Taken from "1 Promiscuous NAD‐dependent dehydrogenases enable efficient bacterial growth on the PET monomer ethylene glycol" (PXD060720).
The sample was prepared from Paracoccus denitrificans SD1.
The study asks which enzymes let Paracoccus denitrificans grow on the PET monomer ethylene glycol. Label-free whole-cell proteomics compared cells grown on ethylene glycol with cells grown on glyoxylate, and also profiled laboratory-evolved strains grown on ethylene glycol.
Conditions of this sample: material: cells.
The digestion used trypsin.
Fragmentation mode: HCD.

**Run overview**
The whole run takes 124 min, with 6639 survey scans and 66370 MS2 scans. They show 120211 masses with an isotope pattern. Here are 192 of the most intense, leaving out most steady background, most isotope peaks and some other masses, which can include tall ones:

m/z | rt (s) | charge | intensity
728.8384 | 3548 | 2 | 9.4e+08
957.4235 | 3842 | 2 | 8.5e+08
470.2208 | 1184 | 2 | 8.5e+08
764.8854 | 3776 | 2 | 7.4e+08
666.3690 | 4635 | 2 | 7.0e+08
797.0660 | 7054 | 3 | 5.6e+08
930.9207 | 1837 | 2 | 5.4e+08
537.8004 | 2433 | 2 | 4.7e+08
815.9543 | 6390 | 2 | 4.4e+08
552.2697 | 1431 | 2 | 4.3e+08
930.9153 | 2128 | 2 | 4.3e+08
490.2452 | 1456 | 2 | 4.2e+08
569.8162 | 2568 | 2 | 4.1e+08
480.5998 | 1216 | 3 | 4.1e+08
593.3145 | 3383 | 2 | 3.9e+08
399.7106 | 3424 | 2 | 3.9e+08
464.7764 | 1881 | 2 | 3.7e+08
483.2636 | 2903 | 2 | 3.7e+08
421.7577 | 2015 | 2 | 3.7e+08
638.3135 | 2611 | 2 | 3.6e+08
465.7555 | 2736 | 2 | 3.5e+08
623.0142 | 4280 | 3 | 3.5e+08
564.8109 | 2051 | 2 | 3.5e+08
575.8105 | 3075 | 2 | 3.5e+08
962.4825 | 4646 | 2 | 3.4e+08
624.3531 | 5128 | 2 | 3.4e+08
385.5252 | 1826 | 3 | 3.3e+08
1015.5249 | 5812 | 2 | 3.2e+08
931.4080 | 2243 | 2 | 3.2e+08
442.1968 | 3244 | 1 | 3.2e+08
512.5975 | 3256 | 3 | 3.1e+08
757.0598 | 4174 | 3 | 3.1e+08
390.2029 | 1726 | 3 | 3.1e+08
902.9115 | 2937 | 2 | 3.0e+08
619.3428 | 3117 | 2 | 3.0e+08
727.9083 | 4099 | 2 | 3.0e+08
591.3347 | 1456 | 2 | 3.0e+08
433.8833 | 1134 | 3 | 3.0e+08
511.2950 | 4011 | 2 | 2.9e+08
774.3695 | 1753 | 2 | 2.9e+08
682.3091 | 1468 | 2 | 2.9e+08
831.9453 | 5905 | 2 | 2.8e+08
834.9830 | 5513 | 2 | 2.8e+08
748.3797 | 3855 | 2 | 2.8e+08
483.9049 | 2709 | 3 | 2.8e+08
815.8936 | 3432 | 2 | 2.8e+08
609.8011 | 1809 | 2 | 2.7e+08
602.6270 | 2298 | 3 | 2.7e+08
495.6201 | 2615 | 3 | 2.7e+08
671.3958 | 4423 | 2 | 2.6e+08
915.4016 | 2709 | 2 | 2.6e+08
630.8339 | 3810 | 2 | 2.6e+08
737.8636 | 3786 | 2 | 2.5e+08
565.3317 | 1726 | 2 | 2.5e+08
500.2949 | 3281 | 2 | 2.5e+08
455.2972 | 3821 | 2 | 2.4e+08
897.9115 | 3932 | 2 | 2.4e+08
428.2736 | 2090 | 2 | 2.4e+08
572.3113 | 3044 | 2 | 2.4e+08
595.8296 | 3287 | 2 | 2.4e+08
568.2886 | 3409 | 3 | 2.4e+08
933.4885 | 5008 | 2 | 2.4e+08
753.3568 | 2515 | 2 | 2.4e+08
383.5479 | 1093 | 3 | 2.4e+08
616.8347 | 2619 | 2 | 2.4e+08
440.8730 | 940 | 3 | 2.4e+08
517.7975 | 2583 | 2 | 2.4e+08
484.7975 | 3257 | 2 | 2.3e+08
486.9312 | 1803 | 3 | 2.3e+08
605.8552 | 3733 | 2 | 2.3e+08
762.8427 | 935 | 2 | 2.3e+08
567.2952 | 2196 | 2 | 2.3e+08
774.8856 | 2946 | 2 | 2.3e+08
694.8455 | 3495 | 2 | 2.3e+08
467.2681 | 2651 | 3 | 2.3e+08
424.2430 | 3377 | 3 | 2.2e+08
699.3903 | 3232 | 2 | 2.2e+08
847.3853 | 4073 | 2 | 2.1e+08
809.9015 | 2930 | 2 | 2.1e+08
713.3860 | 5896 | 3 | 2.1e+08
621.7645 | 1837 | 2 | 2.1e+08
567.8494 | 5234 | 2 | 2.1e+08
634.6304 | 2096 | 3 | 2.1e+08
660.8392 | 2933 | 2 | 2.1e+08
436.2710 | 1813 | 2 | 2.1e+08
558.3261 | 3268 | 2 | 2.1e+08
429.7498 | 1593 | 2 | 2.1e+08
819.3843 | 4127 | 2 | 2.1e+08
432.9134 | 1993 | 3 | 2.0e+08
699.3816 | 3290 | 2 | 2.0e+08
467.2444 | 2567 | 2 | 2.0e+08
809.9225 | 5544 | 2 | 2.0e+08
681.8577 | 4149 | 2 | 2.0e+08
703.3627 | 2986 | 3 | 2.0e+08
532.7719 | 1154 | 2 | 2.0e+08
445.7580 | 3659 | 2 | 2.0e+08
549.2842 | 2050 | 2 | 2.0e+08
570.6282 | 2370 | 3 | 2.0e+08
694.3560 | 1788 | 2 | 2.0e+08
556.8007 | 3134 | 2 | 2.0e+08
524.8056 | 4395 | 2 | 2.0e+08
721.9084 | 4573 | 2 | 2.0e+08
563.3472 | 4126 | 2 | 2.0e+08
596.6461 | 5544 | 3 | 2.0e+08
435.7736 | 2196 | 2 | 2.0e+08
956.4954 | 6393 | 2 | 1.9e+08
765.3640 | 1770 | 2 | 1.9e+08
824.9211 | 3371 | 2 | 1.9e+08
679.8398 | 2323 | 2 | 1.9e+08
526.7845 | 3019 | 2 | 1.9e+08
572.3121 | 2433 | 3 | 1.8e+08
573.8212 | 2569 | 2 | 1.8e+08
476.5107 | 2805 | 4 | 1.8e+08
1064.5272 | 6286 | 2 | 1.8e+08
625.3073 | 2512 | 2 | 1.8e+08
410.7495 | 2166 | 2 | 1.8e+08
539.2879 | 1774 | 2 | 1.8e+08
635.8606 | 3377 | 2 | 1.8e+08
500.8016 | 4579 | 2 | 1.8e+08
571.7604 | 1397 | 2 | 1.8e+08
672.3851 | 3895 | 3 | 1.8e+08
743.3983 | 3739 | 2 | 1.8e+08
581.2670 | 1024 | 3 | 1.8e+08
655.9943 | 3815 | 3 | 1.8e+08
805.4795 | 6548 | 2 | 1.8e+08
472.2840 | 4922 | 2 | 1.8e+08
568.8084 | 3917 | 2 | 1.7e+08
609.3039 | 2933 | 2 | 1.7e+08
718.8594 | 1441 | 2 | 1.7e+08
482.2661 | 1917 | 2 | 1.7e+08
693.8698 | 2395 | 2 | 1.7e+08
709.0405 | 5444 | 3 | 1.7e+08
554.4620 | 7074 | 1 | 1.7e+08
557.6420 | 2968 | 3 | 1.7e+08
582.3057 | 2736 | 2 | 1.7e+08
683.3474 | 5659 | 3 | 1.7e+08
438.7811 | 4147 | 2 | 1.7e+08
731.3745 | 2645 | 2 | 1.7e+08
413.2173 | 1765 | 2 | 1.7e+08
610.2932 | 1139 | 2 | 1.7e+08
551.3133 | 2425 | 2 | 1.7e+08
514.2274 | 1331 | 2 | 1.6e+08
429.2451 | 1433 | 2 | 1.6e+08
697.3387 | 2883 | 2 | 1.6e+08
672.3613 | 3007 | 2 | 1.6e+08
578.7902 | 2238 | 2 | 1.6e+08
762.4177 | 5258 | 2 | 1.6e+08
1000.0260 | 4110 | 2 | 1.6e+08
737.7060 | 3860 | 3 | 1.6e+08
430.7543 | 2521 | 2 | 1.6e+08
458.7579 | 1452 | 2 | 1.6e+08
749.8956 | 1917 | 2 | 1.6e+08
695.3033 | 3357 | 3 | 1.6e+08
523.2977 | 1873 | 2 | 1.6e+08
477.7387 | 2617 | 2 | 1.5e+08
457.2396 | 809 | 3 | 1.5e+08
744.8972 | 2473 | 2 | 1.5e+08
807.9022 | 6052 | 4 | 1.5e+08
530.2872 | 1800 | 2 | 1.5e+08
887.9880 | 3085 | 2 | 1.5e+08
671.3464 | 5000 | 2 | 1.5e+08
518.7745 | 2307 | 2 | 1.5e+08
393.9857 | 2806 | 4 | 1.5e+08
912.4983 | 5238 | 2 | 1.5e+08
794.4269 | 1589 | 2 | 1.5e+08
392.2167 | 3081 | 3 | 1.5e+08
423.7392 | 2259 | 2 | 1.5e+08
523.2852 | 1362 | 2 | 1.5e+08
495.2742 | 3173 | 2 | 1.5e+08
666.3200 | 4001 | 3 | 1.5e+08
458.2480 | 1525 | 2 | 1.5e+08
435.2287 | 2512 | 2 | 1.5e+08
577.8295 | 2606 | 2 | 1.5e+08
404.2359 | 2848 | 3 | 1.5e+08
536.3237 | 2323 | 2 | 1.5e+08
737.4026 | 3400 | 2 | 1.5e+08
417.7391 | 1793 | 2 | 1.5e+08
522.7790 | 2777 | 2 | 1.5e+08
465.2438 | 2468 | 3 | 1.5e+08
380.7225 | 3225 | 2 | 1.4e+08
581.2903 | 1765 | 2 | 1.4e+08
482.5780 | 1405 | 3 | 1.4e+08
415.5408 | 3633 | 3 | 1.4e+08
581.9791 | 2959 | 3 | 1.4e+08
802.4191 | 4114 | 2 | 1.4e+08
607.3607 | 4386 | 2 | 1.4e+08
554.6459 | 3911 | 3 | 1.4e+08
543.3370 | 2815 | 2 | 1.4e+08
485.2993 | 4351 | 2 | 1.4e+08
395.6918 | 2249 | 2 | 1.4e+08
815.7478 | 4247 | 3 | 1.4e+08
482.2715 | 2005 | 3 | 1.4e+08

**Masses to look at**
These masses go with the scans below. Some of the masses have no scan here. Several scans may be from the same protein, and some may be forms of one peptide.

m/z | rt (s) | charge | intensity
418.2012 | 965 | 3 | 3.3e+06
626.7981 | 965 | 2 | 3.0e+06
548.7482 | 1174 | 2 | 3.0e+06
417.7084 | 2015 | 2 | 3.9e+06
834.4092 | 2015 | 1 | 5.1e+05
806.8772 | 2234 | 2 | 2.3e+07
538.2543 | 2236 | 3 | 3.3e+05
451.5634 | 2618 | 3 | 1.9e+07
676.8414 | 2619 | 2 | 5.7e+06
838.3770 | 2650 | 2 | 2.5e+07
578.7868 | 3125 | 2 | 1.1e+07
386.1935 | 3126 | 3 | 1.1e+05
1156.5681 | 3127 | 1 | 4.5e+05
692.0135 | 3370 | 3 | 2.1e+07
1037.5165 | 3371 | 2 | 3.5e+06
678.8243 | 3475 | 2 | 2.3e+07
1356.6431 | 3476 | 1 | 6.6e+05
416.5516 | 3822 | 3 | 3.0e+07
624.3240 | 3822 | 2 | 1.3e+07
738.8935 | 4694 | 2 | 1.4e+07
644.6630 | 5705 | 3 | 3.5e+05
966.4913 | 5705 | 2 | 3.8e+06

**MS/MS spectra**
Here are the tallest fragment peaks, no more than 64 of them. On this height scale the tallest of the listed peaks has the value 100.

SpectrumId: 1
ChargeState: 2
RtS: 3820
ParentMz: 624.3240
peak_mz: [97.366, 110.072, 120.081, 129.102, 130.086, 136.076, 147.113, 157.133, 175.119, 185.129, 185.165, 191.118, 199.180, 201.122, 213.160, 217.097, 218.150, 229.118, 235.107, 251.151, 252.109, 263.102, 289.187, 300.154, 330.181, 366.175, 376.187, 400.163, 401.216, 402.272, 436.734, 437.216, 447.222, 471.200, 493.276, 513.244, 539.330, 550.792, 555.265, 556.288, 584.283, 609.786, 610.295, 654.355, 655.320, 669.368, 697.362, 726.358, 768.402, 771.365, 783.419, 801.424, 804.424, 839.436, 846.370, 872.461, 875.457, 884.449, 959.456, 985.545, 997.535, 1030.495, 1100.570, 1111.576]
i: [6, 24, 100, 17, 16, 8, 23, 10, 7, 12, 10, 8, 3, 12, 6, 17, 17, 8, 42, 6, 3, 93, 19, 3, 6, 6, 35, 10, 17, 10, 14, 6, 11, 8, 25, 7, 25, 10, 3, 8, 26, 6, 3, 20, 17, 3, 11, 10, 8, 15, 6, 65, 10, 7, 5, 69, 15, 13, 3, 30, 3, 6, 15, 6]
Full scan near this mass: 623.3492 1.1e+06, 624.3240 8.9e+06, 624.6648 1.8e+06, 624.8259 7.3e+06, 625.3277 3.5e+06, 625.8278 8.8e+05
Ion assignments:
110.072: Imm-H
120.081: Imm-F
129.102: y1-H2O
130.086: y1-NH3
147.113: y1
157.133: int LA-CO
185.129: int LA
201.122: y2-NH3
218.150: y2
229.118: int DL
235.107: a2
251.151: int HL
263.102: b2
289.187: y3
300.154: int DLA
366.175: int DHL
376.187: b3
400.163: int FDH
401.216: y7++
402.272: y4
436.734: y8++
437.216: int DHLA
447.222: b4
471.200: int AFDH
493.276: y9++
513.244: int FDHL
539.330: y5
550.792: y10++
654.355: y6
783.419: y7-H2O
801.424: y7
846.370: b7
872.461: y8
959.456: b8
985.545: y9
1030.495: b9
1100.570: y10
Top hit: FDLAFDHLAAK 99%
Likely co-fragmented peptide: QRDEIELIASENIVSR, charge 3, m/z 624.67; its peaks: y1 175.119, b6 771.365, y7 804.424, y8 875.457, b7 884.449, b8 997.535

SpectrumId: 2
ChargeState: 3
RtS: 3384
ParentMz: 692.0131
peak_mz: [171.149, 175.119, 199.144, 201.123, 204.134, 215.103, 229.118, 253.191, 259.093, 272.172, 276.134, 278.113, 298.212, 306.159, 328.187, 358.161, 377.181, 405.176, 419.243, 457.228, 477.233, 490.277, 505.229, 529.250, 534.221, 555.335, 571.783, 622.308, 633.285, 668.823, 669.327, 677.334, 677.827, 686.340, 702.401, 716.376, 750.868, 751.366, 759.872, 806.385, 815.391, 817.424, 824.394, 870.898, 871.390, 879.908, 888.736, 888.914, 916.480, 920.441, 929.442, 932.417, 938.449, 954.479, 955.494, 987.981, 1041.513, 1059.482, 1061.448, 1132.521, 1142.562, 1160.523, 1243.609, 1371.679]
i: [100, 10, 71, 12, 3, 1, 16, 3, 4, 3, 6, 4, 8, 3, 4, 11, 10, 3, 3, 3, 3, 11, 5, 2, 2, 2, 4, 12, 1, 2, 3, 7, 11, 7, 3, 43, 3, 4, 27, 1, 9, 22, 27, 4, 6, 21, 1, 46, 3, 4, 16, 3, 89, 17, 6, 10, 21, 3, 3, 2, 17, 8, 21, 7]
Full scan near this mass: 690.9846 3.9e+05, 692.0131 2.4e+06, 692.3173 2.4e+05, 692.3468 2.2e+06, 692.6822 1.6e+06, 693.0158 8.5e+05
Ion assignments:
171.149: a2
175.119: y1
199.144: b2
201.123: int VE-CO
229.118: int VE
259.093: int EE
276.134: int FQ
298.212: b3
306.159: y2
328.187: int VVE
358.161: int VEE
377.181: int FQT
405.176: int EFQ
419.243: y3
457.228: int VVEE
490.277: y4
505.229: int VEEF
534.221: int EEFQ
571.783: y10++
622.308: y11++
677.334: y12-H2O++
677.827: y12-NH3++
686.340: y12++
716.376: y6
750.868: y13-H2O++
751.366: y13-NH3++
759.872: y13++
815.391: y14-H2O++
817.424: y7
824.394: y14++
879.908: y15-H2O++
888.914: y15++
929.442: y16-H2O++
938.449: y16++
954.479: y8
987.981: y17++
1041.513: y9
1142.562: y10
1243.609: y11
1371.679: y12
Top hit: VVVEEFQTTSHTPEALMR 99%

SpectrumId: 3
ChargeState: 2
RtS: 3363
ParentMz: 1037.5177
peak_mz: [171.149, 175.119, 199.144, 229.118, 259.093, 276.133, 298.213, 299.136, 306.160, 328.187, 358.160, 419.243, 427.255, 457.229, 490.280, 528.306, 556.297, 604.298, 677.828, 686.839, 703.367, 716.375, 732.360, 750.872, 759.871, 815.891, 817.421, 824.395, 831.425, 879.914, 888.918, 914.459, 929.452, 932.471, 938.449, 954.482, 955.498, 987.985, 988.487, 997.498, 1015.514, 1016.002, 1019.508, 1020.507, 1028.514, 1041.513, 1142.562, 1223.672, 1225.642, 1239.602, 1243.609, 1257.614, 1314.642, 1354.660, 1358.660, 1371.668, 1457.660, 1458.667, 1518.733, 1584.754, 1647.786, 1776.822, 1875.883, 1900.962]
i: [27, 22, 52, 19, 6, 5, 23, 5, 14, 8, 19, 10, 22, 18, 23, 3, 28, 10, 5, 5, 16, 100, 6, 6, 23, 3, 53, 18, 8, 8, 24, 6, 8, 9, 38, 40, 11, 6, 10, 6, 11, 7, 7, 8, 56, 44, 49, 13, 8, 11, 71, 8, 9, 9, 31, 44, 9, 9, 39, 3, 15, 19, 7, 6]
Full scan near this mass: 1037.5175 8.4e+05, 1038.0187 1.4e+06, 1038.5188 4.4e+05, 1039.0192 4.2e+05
Same neutral mass as scan 2, at another charge and at about the same time. Recurring here: that scan's y10, y11, y12, y13++, y14++, y15++, y16++ and y17++.
Ion assignments:
171.149: a2
175.119: y1
199.144: b2
229.118: int VE
259.093: int EE
276.133: int FQ
298.213: b3
306.160: y2
328.187: int VVE
358.160: int VEE
419.243: y3
427.255: b4
457.229: int VVEE
490.280: y4
528.306: a5
556.297: b5
677.828: y12-NH3++
703.367: b6
716.375: y6
750.872: y13-H2O++
759.871: y13++
817.421: y7
824.395: y14++
831.425: b7
879.914: y15-H2O++
888.918: y15++
914.459: b8-H2O
929.452: y16-H2O++
932.471: b8
938.449: y16++
954.482: y8
987.985: y17++
988.487: y17++ isotope
1015.514: b9-H2O
1028.514: precursor-H2O++
1041.513: y9
1142.562: y10
1239.602: b11-H2O
1243.609: y11
1257.614: b11
1358.660: b12
1371.668: y12
1518.733: y13
1584.754: b14
1647.786: y14
1776.822: y15
1875.883: y16
Top hit: VVVEEFQTTSHTPEALMR 99%

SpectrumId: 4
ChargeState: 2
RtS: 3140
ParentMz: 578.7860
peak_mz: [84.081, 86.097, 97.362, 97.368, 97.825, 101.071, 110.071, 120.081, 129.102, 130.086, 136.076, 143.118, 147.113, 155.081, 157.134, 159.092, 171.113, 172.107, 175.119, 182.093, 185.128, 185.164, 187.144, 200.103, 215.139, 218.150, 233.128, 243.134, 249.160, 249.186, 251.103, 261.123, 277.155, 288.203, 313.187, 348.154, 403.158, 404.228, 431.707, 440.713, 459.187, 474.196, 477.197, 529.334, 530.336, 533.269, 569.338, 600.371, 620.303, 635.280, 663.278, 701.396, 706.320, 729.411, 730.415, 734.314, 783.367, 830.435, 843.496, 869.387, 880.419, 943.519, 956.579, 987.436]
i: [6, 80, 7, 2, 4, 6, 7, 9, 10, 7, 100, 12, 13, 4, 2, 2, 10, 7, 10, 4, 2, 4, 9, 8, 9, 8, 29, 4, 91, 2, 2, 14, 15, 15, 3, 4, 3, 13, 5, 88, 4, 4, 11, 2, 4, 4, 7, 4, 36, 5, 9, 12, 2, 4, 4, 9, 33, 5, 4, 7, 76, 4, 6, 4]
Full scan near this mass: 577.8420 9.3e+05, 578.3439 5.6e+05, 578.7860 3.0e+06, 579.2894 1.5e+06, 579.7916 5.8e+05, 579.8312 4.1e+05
Ion assignments:
84.081: Imm-K-NH3
86.097: Imm-L/I
129.102: y1-H2O
130.086: y1-NH3
136.076: Imm-Y
147.113: y1
159.092: Imm-W
218.150: y2
233.128: int YP-CO
249.160: a2
251.103: int YS
261.123: int YP
277.155: b2
348.154: int PYS
403.158: int SEW
404.228: y3
431.707: y7-H2O++
440.713: y7++
474.196: int SEWA
477.197: int PYSE
533.269: y4
620.303: y5
663.278: int PYSEW
734.314: int PYSEWA
783.367: y6
880.419: y7
Top hit: LYPYSEWAK 99%
Likely co-fragmented peptide: QALLEAPTLAK, charge 2, m/z 577.84; its peaks: b2 200.103, b3 313.187, y5 529.334, y6 600.371, y7 729.411

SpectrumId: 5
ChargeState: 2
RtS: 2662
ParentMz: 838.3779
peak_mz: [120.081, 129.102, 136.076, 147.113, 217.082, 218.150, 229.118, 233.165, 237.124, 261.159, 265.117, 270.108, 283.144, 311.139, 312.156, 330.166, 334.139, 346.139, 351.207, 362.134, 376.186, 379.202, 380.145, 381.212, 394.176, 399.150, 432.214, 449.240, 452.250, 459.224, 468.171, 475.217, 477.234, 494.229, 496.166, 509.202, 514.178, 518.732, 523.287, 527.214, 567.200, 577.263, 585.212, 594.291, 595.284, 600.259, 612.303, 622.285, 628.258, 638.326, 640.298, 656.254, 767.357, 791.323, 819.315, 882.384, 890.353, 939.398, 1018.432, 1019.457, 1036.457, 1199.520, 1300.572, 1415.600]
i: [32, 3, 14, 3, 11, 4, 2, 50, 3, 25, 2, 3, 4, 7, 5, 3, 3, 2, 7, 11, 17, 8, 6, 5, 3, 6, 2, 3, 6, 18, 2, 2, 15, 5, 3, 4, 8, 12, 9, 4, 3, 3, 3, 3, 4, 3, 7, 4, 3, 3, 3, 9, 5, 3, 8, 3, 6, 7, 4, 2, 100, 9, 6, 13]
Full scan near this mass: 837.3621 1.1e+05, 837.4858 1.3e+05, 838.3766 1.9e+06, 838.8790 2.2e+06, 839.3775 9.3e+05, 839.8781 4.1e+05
Ion assignments:
120.081: Imm-F
129.102: y1-H2O
136.076: Imm-Y
147.113: y1
217.082: int DT
218.150: y2
229.118: int ID
233.165: a2
237.124: int TY-CO
261.159: b2
265.117: int TY
270.108: int PGD
312.156: int IDT-H2O
330.166: int IDT
362.134: int DTY-H2O
376.186: b3
380.145: int DTY
381.212: y3
399.150: int PGDE
449.240: a4
452.250: y4
459.224: b4-H2O
477.234: b4
514.178: int PGDED
518.732: y10++
523.287: y5
585.212: int PGDEDA
600.259: y11++
612.303: a5
622.285: b5-H2O
640.298: b5
767.357: y7
882.384: y8
939.398: y9
1036.457: y10
1199.520: y11
1300.572: y12
1415.600: y13
Top hit: FIDTYPGDEDAAYAK 99%

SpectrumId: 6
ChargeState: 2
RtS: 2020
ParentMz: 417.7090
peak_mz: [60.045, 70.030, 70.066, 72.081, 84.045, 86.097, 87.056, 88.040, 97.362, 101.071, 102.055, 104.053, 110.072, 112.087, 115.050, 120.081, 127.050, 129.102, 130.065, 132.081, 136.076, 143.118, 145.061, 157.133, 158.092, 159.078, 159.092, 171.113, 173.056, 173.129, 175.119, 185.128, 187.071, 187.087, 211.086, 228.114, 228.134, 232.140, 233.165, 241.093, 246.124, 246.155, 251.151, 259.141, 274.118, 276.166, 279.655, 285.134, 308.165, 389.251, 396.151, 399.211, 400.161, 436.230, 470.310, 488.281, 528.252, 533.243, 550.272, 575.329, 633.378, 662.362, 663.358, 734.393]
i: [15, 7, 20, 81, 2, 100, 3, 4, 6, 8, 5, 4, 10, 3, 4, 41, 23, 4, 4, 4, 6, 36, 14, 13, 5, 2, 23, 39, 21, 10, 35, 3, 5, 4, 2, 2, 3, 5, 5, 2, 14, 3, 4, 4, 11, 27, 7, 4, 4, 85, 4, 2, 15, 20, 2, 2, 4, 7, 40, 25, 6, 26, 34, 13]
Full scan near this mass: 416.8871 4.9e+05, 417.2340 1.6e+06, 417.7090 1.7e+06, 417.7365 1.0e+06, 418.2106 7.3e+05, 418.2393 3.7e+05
Ion assignments:
60.045: Imm-S
86.097: Imm-L/I
88.040: Imm-D
112.087: Imm-R-NH3
145.061: a2
158.092: y1-NH3
159.092: Imm-W
173.056: b2
175.119: y1
259.141: y2-NH3
276.166: y2
279.655: y4-NH3++
389.251: y3
575.329: y4
662.362: y5
Top hit: GDSWLTR 98%

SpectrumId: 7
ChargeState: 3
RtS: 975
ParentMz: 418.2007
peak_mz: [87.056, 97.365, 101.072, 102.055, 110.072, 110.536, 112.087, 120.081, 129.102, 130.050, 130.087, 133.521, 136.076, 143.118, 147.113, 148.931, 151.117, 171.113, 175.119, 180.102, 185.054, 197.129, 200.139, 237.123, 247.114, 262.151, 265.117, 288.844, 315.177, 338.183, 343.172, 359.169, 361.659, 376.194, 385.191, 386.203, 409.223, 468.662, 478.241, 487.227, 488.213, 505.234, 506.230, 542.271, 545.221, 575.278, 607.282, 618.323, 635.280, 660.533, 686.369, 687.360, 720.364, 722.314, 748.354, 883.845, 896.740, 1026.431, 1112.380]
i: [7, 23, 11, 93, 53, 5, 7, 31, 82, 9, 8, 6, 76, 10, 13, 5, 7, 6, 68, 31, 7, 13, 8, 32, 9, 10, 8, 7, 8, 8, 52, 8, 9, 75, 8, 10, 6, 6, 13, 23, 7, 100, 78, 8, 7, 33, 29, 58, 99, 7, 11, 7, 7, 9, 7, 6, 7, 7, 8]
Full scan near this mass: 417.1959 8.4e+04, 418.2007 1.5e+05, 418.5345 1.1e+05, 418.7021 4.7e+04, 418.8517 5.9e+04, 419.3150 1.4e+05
Ion assignments:
87.056: Imm-N
102.055: Imm-E
112.087: Imm-R-NH3
136.076: Imm-Y
175.119: y1
262.151: y2
315.177: a3
343.172: b3
359.169: y3-NH3
376.194: y3
478.241: a4
487.227: y4-H2O
488.213: y4-NH3
505.234: y4
506.230: b4
607.282: a5
618.323: y5
635.280: b5
720.364: a6
748.354: b6
Top hit: RGEYELENSR 99%

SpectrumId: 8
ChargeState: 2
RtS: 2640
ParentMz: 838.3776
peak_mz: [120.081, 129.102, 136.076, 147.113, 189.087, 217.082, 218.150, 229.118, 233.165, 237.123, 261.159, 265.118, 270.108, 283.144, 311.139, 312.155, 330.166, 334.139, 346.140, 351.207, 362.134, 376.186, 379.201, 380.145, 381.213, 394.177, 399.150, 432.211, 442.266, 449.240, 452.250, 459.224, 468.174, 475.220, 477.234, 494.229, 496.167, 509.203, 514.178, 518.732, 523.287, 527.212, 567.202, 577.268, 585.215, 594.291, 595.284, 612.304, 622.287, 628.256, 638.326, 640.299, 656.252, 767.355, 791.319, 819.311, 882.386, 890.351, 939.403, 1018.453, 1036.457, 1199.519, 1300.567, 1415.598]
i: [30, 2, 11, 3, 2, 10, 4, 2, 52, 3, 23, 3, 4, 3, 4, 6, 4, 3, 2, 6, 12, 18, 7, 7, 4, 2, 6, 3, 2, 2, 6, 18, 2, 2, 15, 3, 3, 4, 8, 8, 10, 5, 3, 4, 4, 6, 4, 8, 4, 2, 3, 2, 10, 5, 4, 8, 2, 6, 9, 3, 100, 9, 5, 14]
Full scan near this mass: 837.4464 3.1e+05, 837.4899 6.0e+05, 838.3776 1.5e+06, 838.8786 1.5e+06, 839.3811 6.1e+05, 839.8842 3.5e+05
Same precursor as scan 5 and at about the same time. The peaks in common include that scan's y7, y8, y9, y10, y10++, y11, y12 and y13.
Ion assignments:
120.081: Imm-F
129.102: y1-H2O
136.076: Imm-Y
147.113: y1
189.087: int DT-CO
217.082: int DT
218.150: y2
229.118: int ID
233.165: a2
237.123: int TY-CO
261.159: b2
265.118: int TY
270.108: int PGD
312.155: int IDT-H2O
330.166: int IDT
362.134: int DTY-H2O
376.186: b3
380.145: int DTY
381.213: y3
399.150: int PGDE
449.240: a4
452.250: y4
459.224: b4-H2O
477.234: b4
514.178: int PGDED
518.732: y10++
523.287: y5
585.215: int PGDEDA
612.304: a5
622.287: b5-H2O
640.299: b5
767.355: y7
882.386: y8
939.403: y9
1018.453: y10-H2O
1036.457: y10
1199.519: y11
1300.567: y12
1415.598: y13
Top hit: FIDTYPGDEDAAYAK 99%

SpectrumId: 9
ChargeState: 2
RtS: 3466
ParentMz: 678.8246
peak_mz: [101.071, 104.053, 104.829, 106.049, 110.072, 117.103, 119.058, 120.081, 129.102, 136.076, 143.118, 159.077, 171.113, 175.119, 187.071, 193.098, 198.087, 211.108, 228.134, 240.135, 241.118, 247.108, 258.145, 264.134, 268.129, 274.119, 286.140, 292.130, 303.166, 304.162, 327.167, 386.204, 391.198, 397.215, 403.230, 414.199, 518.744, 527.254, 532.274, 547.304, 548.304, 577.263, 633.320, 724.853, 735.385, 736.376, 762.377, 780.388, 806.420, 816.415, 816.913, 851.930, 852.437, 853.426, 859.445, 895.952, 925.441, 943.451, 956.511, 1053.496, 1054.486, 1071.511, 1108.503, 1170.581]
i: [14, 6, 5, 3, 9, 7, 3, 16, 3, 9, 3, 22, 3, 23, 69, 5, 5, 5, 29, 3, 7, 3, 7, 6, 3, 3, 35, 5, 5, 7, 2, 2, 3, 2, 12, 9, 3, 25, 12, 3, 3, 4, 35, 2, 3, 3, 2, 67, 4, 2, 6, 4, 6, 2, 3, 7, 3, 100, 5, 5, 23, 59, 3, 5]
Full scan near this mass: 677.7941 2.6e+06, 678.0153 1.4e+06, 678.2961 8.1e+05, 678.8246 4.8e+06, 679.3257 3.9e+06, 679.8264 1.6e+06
Ion assignments:
101.071: Imm-Q
120.081: Imm-F
136.076: Imm-Y
143.118: int AV-CO
159.077: a2
171.113: int AV
175.119: y1
187.071: b2
228.134: int VQ
258.145: a3
264.134: int QY-CO
268.129: b3-H2O
286.140: b3
292.130: int QY
304.162: y2
386.204: y3-NH3
391.198: int VQY
403.230: y3
414.199: b4
527.254: y8-H2O++
532.274: y4
577.263: b5
633.320: y5
762.377: y6-H2O
780.388: y6
925.441: y7-H2O
943.451: y7
1053.496: b9
1054.486: y8-NH3
1071.511: y8
1170.581: y9
Top hit: DAVQYFTEVER 99%

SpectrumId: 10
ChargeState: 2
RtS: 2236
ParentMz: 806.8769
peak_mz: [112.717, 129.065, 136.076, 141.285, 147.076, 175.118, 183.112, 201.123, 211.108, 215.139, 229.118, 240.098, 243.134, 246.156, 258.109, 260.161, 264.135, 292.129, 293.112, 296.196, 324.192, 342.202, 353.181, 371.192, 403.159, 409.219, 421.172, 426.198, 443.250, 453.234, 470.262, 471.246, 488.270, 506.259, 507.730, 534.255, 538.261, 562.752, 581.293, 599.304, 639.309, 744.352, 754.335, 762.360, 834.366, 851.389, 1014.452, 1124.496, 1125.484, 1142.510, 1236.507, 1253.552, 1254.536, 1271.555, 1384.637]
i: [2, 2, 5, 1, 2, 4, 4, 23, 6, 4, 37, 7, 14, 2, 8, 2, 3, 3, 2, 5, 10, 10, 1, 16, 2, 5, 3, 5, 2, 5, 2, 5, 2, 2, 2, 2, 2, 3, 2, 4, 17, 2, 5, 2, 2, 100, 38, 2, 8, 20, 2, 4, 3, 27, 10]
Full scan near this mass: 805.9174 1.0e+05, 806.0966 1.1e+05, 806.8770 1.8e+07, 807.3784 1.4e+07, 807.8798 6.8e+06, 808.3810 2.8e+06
Ion assignments:
136.076: Imm-Y
175.118: y1
201.123: a2
211.108: b2-H2O
215.139: int IE-CO
229.118: b2
240.098: int EQ-H2O
243.134: int IE
246.156: y2
258.109: int EQ
264.135: int QY-CO
292.129: int QY
293.112: int EY
324.192: b3-H2O
342.202: b3
353.181: int IEQ-H2O
371.192: int IEQ
403.159: int EQY-H2O
409.219: y3
421.172: int EQY
426.198: y7++
443.250: a4
453.234: b4-H2O
470.262: int VIEQ
471.246: b4
507.730: y8++
534.255: int IEQY
538.261: y4
562.752: y9-H2O++
581.293: b5-H2O
599.304: b5
639.309: y5
744.352: b6-H2O
754.335: y6
762.360: b6
834.366: y7-NH3
851.389: y7
1014.452: y8
1124.496: y9-H2O
1125.484: y9-NH3
1142.510: y9
1253.552: y10-H2O
1254.536: y10-NH3
1271.555: y10
1384.637: y11
Top hit: EVIEQYPDTEYAR 99%

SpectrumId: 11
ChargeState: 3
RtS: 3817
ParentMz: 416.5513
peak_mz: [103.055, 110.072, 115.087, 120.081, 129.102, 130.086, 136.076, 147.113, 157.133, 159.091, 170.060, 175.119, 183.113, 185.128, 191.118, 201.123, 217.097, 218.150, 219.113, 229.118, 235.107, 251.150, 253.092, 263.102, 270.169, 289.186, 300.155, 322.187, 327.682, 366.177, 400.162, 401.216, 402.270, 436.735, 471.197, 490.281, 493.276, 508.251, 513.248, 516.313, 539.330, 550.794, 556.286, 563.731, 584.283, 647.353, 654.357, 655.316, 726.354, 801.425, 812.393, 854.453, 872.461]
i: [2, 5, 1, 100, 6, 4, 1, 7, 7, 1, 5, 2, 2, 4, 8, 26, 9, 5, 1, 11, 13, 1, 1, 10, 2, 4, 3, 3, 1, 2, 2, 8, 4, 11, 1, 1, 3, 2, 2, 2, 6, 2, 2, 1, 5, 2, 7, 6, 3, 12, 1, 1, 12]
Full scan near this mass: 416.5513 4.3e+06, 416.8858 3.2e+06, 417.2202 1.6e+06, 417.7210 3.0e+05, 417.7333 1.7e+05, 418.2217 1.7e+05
The same neutral mass as scan 1, in a different charge state and at about the same time. Recurring here: scan 1's y5, y6, y7, y7++, y8, y8++, y9++ and y10++.
Ion assignments:
110.072: Imm-H
120.081: Imm-F
129.102: y1-H2O
130.086: y1-NH3
147.113: y1
157.133: int LA-CO
185.128: int LA
191.118: int AF-CO
201.123: y2-NH3
218.150: y2
219.113: int AF
229.118: int DL
235.107: a2
251.150: int HL
253.092: int DH
263.102: b2
270.169: y5++
289.186: y3
300.155: int DLA
322.187: int HLA
327.682: y6++
366.177: int DHL
400.162: int FDH
401.216: y7++
402.270: y4
436.735: y8++
471.197: int AFDH
493.276: y9++
513.248: int FDHL
539.330: y5
550.794: y10++
654.357: y6
801.425: y7
854.453: y8-H2O
872.461: y8
Top hit: FDLAFDHLAAK 99%

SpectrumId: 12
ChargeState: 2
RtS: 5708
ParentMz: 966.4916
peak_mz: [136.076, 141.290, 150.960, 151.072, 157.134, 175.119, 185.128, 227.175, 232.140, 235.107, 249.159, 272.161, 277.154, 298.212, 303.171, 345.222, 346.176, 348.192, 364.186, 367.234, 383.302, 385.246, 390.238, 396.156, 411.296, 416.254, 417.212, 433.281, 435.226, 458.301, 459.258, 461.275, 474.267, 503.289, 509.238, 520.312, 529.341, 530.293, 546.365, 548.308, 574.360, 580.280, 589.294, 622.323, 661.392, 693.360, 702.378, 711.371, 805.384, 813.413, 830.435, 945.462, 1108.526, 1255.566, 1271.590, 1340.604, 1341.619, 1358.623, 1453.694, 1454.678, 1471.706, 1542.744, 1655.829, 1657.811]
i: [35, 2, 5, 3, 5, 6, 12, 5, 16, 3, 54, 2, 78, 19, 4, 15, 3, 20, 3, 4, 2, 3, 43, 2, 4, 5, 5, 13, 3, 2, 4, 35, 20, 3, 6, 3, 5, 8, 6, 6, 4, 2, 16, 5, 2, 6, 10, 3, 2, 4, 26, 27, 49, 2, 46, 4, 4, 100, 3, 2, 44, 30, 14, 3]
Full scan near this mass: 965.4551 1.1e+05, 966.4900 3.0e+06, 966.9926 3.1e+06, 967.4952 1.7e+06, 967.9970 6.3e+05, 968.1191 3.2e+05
Ion assignments:
136.076: Imm-Y
157.134: int LA-CO
175.119: y1
185.128: int LA
227.175: int LL
232.140: y2
249.159: a2
272.161: int ALS
277.154: b2
298.212: int LLA
345.222: y3
346.176: int LSY-H2O
364.186: int LSY
385.246: int LALS
390.238: b3
411.296: int LLAL
433.281: a4
435.226: int ALSY
461.275: b4
474.267: y4
546.365: a5
574.360: b5
589.294: y5
661.392: b6
702.378: y6
813.413: y7-NH3
830.435: y7
945.462: y8
1108.526: y9
1271.590: y10
1340.604: y11-H2O
1358.623: y11
1453.694: y12-H2O
1454.678: y12-NH3
1471.706: y12
1542.744: y13
1655.829: y14
Top hit: YLLALSYYDQIDEIGR 99%

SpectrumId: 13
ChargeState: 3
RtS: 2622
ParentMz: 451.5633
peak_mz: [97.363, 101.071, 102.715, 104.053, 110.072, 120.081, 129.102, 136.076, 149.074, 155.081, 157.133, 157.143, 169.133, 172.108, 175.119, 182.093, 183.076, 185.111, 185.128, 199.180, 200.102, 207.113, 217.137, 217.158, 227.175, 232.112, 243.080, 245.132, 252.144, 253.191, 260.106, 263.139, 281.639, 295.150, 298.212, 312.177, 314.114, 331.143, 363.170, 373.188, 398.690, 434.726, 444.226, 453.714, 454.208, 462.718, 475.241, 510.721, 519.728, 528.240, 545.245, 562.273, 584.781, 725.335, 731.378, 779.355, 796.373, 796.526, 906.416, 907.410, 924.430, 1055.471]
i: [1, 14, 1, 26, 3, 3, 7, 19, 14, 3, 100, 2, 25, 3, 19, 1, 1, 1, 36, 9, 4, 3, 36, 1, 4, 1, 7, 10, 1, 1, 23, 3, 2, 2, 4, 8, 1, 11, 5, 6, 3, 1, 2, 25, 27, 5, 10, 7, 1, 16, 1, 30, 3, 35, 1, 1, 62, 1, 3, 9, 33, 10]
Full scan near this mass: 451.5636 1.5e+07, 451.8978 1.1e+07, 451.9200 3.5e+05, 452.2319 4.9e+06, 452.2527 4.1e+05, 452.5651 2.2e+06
Ion assignments:
101.071: Imm-Q
104.053: Imm-M
110.072: Imm-H
136.076: Imm-Y
157.133: a2
172.108: int QA-CO
175.119: y1
185.128: b2
199.180: int LI-CO
200.102: int QA
217.137: int IM-CO
227.175: int LI
232.112: int MQ-CO
245.132: int IM
260.106: int MQ
281.639: y4++
295.150: y2-NH3
298.212: b3
312.177: y2
331.143: int MQA
363.170: y5++
373.188: int IMQ
398.690: y6++
444.226: int IMQA
453.714: y7-H2O++
454.208: y7-NH3++
462.718: y7++
475.241: y3
519.728: y8-NH3++
528.240: y8++
545.245: y4-NH3
562.273: y4
584.781: y9++
725.335: y5
796.373: y6
906.416: y7-H2O
907.410: y7-NH3
924.430: y7
1055.471: y8
Top hit: ALIMQAYSYHR 99%

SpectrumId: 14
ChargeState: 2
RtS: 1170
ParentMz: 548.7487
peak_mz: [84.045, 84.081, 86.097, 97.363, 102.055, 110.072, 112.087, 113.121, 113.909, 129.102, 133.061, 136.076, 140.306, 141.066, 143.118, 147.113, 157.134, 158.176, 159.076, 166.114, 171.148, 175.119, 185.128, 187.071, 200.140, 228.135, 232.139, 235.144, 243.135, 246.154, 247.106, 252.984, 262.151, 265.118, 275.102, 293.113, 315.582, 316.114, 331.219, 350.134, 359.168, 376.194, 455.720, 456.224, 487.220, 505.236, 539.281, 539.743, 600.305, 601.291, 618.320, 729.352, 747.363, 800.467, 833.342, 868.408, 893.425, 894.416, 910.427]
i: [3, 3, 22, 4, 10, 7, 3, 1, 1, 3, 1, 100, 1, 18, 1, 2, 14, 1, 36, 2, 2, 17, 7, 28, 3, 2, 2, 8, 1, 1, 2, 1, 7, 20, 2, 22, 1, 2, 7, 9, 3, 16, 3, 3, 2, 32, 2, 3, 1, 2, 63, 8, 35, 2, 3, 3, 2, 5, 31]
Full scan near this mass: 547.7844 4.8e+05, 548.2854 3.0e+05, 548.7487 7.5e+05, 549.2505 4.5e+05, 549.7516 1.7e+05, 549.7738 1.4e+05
Against scan 7, the neutral mass is about 156.10 Da lighter. Shared peaks include that scan's y1, y2, y3, y4 and y5. Moved by the same mass: scan 7's b3 to 187.071 (b2 here), b4 to 350.134 (b3 here).
Ion assignments:
84.045: Imm-E-H2O
86.097: Imm-L/I
102.055: Imm-E
112.087: Imm-R-NH3
136.076: Imm-Y
159.076: a2
175.119: y1
187.071: b2
243.135: int EL
262.151: y2
265.118: int EY-CO
275.102: int EY-H2O
293.113: int EY
350.134: b3
359.168: y3-NH3
376.194: y3
455.720: y7++
505.236: y4
539.743: precursor-H2O++
600.305: y5-H2O
601.291: y5-NH3
618.320: y5
729.352: y6-H2O
747.363: y6
910.427: y7
Top hit: GEYELENSR 99%

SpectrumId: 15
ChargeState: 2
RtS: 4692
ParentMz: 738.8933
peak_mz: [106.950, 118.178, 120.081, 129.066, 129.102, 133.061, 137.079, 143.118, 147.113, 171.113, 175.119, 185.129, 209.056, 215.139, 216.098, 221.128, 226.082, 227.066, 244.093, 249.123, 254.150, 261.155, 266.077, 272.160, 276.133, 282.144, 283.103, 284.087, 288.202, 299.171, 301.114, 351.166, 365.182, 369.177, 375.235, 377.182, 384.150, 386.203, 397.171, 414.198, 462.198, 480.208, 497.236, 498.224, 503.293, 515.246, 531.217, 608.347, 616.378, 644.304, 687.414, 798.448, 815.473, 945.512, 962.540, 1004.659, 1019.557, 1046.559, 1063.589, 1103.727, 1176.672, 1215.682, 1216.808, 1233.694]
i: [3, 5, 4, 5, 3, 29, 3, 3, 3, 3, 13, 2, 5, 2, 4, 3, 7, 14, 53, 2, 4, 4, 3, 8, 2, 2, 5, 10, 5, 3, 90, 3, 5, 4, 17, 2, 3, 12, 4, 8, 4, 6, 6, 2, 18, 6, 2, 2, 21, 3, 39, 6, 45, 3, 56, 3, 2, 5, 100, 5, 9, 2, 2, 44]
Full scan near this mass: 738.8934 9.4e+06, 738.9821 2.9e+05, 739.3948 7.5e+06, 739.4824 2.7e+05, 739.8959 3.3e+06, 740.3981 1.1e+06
Ion assignments:
120.081: Imm-F
143.118: int GL-CO
171.113: int GL
175.119: y1
185.129: int AL
215.139: int LT
216.098: a2
221.128: int TF-CO
226.082: b2-H2O
227.066: b2-NH3
244.093: b2
249.123: int TF
254.150: int GLT-H2O
272.160: int GLT
276.133: int FQ
283.103: b3-H2O
284.087: b3-NH3
288.202: y2
299.171: int QGL
301.114: b3
375.235: y3
377.182: int TFQ
386.203: a4
397.171: b4-NH3
414.198: b4
497.236: b5-H2O
498.224: b5-NH3
503.293: y4
515.246: b5
608.347: y11-H2O++
616.378: y5
644.304: b6-H2O
687.414: y6
798.448: y7-NH3
815.473: y7
945.512: y8-NH3
962.540: y8
1046.559: y9-NH3
1063.589: y9
1176.672: y10
1215.682: y11-H2O
1233.694: y11
Top hit: DQGLTFQALQSLR 99%

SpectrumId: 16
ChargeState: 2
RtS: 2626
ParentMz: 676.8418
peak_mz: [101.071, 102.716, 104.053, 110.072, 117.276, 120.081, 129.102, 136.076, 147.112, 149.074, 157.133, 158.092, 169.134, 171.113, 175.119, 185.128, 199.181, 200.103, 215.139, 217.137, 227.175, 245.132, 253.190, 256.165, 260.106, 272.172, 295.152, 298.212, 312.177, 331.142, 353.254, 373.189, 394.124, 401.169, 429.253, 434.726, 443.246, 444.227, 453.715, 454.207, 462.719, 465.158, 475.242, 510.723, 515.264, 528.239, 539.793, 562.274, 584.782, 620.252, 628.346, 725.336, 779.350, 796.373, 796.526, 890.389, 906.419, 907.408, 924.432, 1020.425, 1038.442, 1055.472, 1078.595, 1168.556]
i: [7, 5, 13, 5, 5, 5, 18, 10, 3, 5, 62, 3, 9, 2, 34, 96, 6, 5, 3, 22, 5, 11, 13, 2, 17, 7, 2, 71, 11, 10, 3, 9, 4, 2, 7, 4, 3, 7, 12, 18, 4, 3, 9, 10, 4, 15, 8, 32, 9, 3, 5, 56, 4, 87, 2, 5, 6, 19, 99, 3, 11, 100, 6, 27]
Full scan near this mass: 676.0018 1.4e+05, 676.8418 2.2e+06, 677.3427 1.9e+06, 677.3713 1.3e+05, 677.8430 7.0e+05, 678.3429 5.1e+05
The same neutral mass as scan 13, at another charge and at about the same time. Recurring here: scan 13's y4, y5, y6, y7, y7++, y8, y8++ and y9++.
Ion assignments:
101.071: Imm-Q
104.053: Imm-M
110.072: Imm-H
136.076: Imm-Y
157.133: a2
158.092: y1-NH3
175.119: y1
185.128: b2
199.181: int LI-CO
200.103: int QA
217.137: int IM-CO
227.175: int LI
245.132: int IM
260.106: int MQ
295.152: y2-NH3
298.212: b3
312.177: y2
331.142: int MQA
373.189: int IMQ
429.253: b4
444.227: int IMQA
453.715: y7-H2O++
454.207: y7-NH3++
462.719: y7++
475.242: y3
528.239: y8++
562.274: y4
584.782: y9++
628.346: b6
725.336: y5
779.350: y6-NH3
796.373: y6
906.419: y7-H2O
907.408: y7-NH3
924.432: y7
1038.442: y8-NH3
1055.472: y8
1168.556: y9
Top hit: ALIMQAYSYHR 99%

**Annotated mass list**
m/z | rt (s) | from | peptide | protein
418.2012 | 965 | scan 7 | RGEYELENSR | bamD
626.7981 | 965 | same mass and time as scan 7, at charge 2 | RGEYELENSR | bamD
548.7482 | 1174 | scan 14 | GEYELENSR | bamD
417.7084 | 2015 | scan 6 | GDSWLTR | bamD
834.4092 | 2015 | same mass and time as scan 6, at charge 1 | GDSWLTR | bamD
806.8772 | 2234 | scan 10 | EVIEQYPDTEYAR | bamD
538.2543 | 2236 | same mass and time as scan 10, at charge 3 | EVIEQYPDTEYAR | bamD
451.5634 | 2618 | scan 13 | ALIMQAYSYHR | bamD
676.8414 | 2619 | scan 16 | ALIMQAYSYHR | bamD
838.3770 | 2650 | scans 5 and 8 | FIDTYPGDEDAAYAK | bamD
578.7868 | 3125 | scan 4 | LYPYSEWAK | bamD
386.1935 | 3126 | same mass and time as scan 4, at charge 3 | LYPYSEWAK | bamD
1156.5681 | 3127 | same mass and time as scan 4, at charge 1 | LYPYSEWAK | bamD
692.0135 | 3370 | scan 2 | VVVEEFQTTSHTPEALMR | bamD
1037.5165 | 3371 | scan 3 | VVVEEFQTTSHTPEALMR | bamD
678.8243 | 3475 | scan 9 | DAVQYFTEVER | bamD
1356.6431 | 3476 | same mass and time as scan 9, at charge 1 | DAVQYFTEVER | bamD
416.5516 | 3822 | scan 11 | FDLAFDHLAAK | bamD
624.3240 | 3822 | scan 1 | FDLAFDHLAAK | bamD
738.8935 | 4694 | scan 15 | DQGLTFQALQSLR | bamD
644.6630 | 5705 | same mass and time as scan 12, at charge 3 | YLLALSYYDQIDEIGR | bamD
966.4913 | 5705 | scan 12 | YLLALSYYDQIDEIGR | bamD

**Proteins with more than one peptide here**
- Scans 1, 2, 3, 4, 5, 6, 7, 8, 9, 10, 11, 12, 13, 14, 15 and 16: 12 peptides of Outer membrane protein assembly factor BamD (bamD, A1BAK5). These scans cover residues 44-53, 57-76, 78-88, 102-158, 164-174, 197-214 and 263-269 of its 280 residues.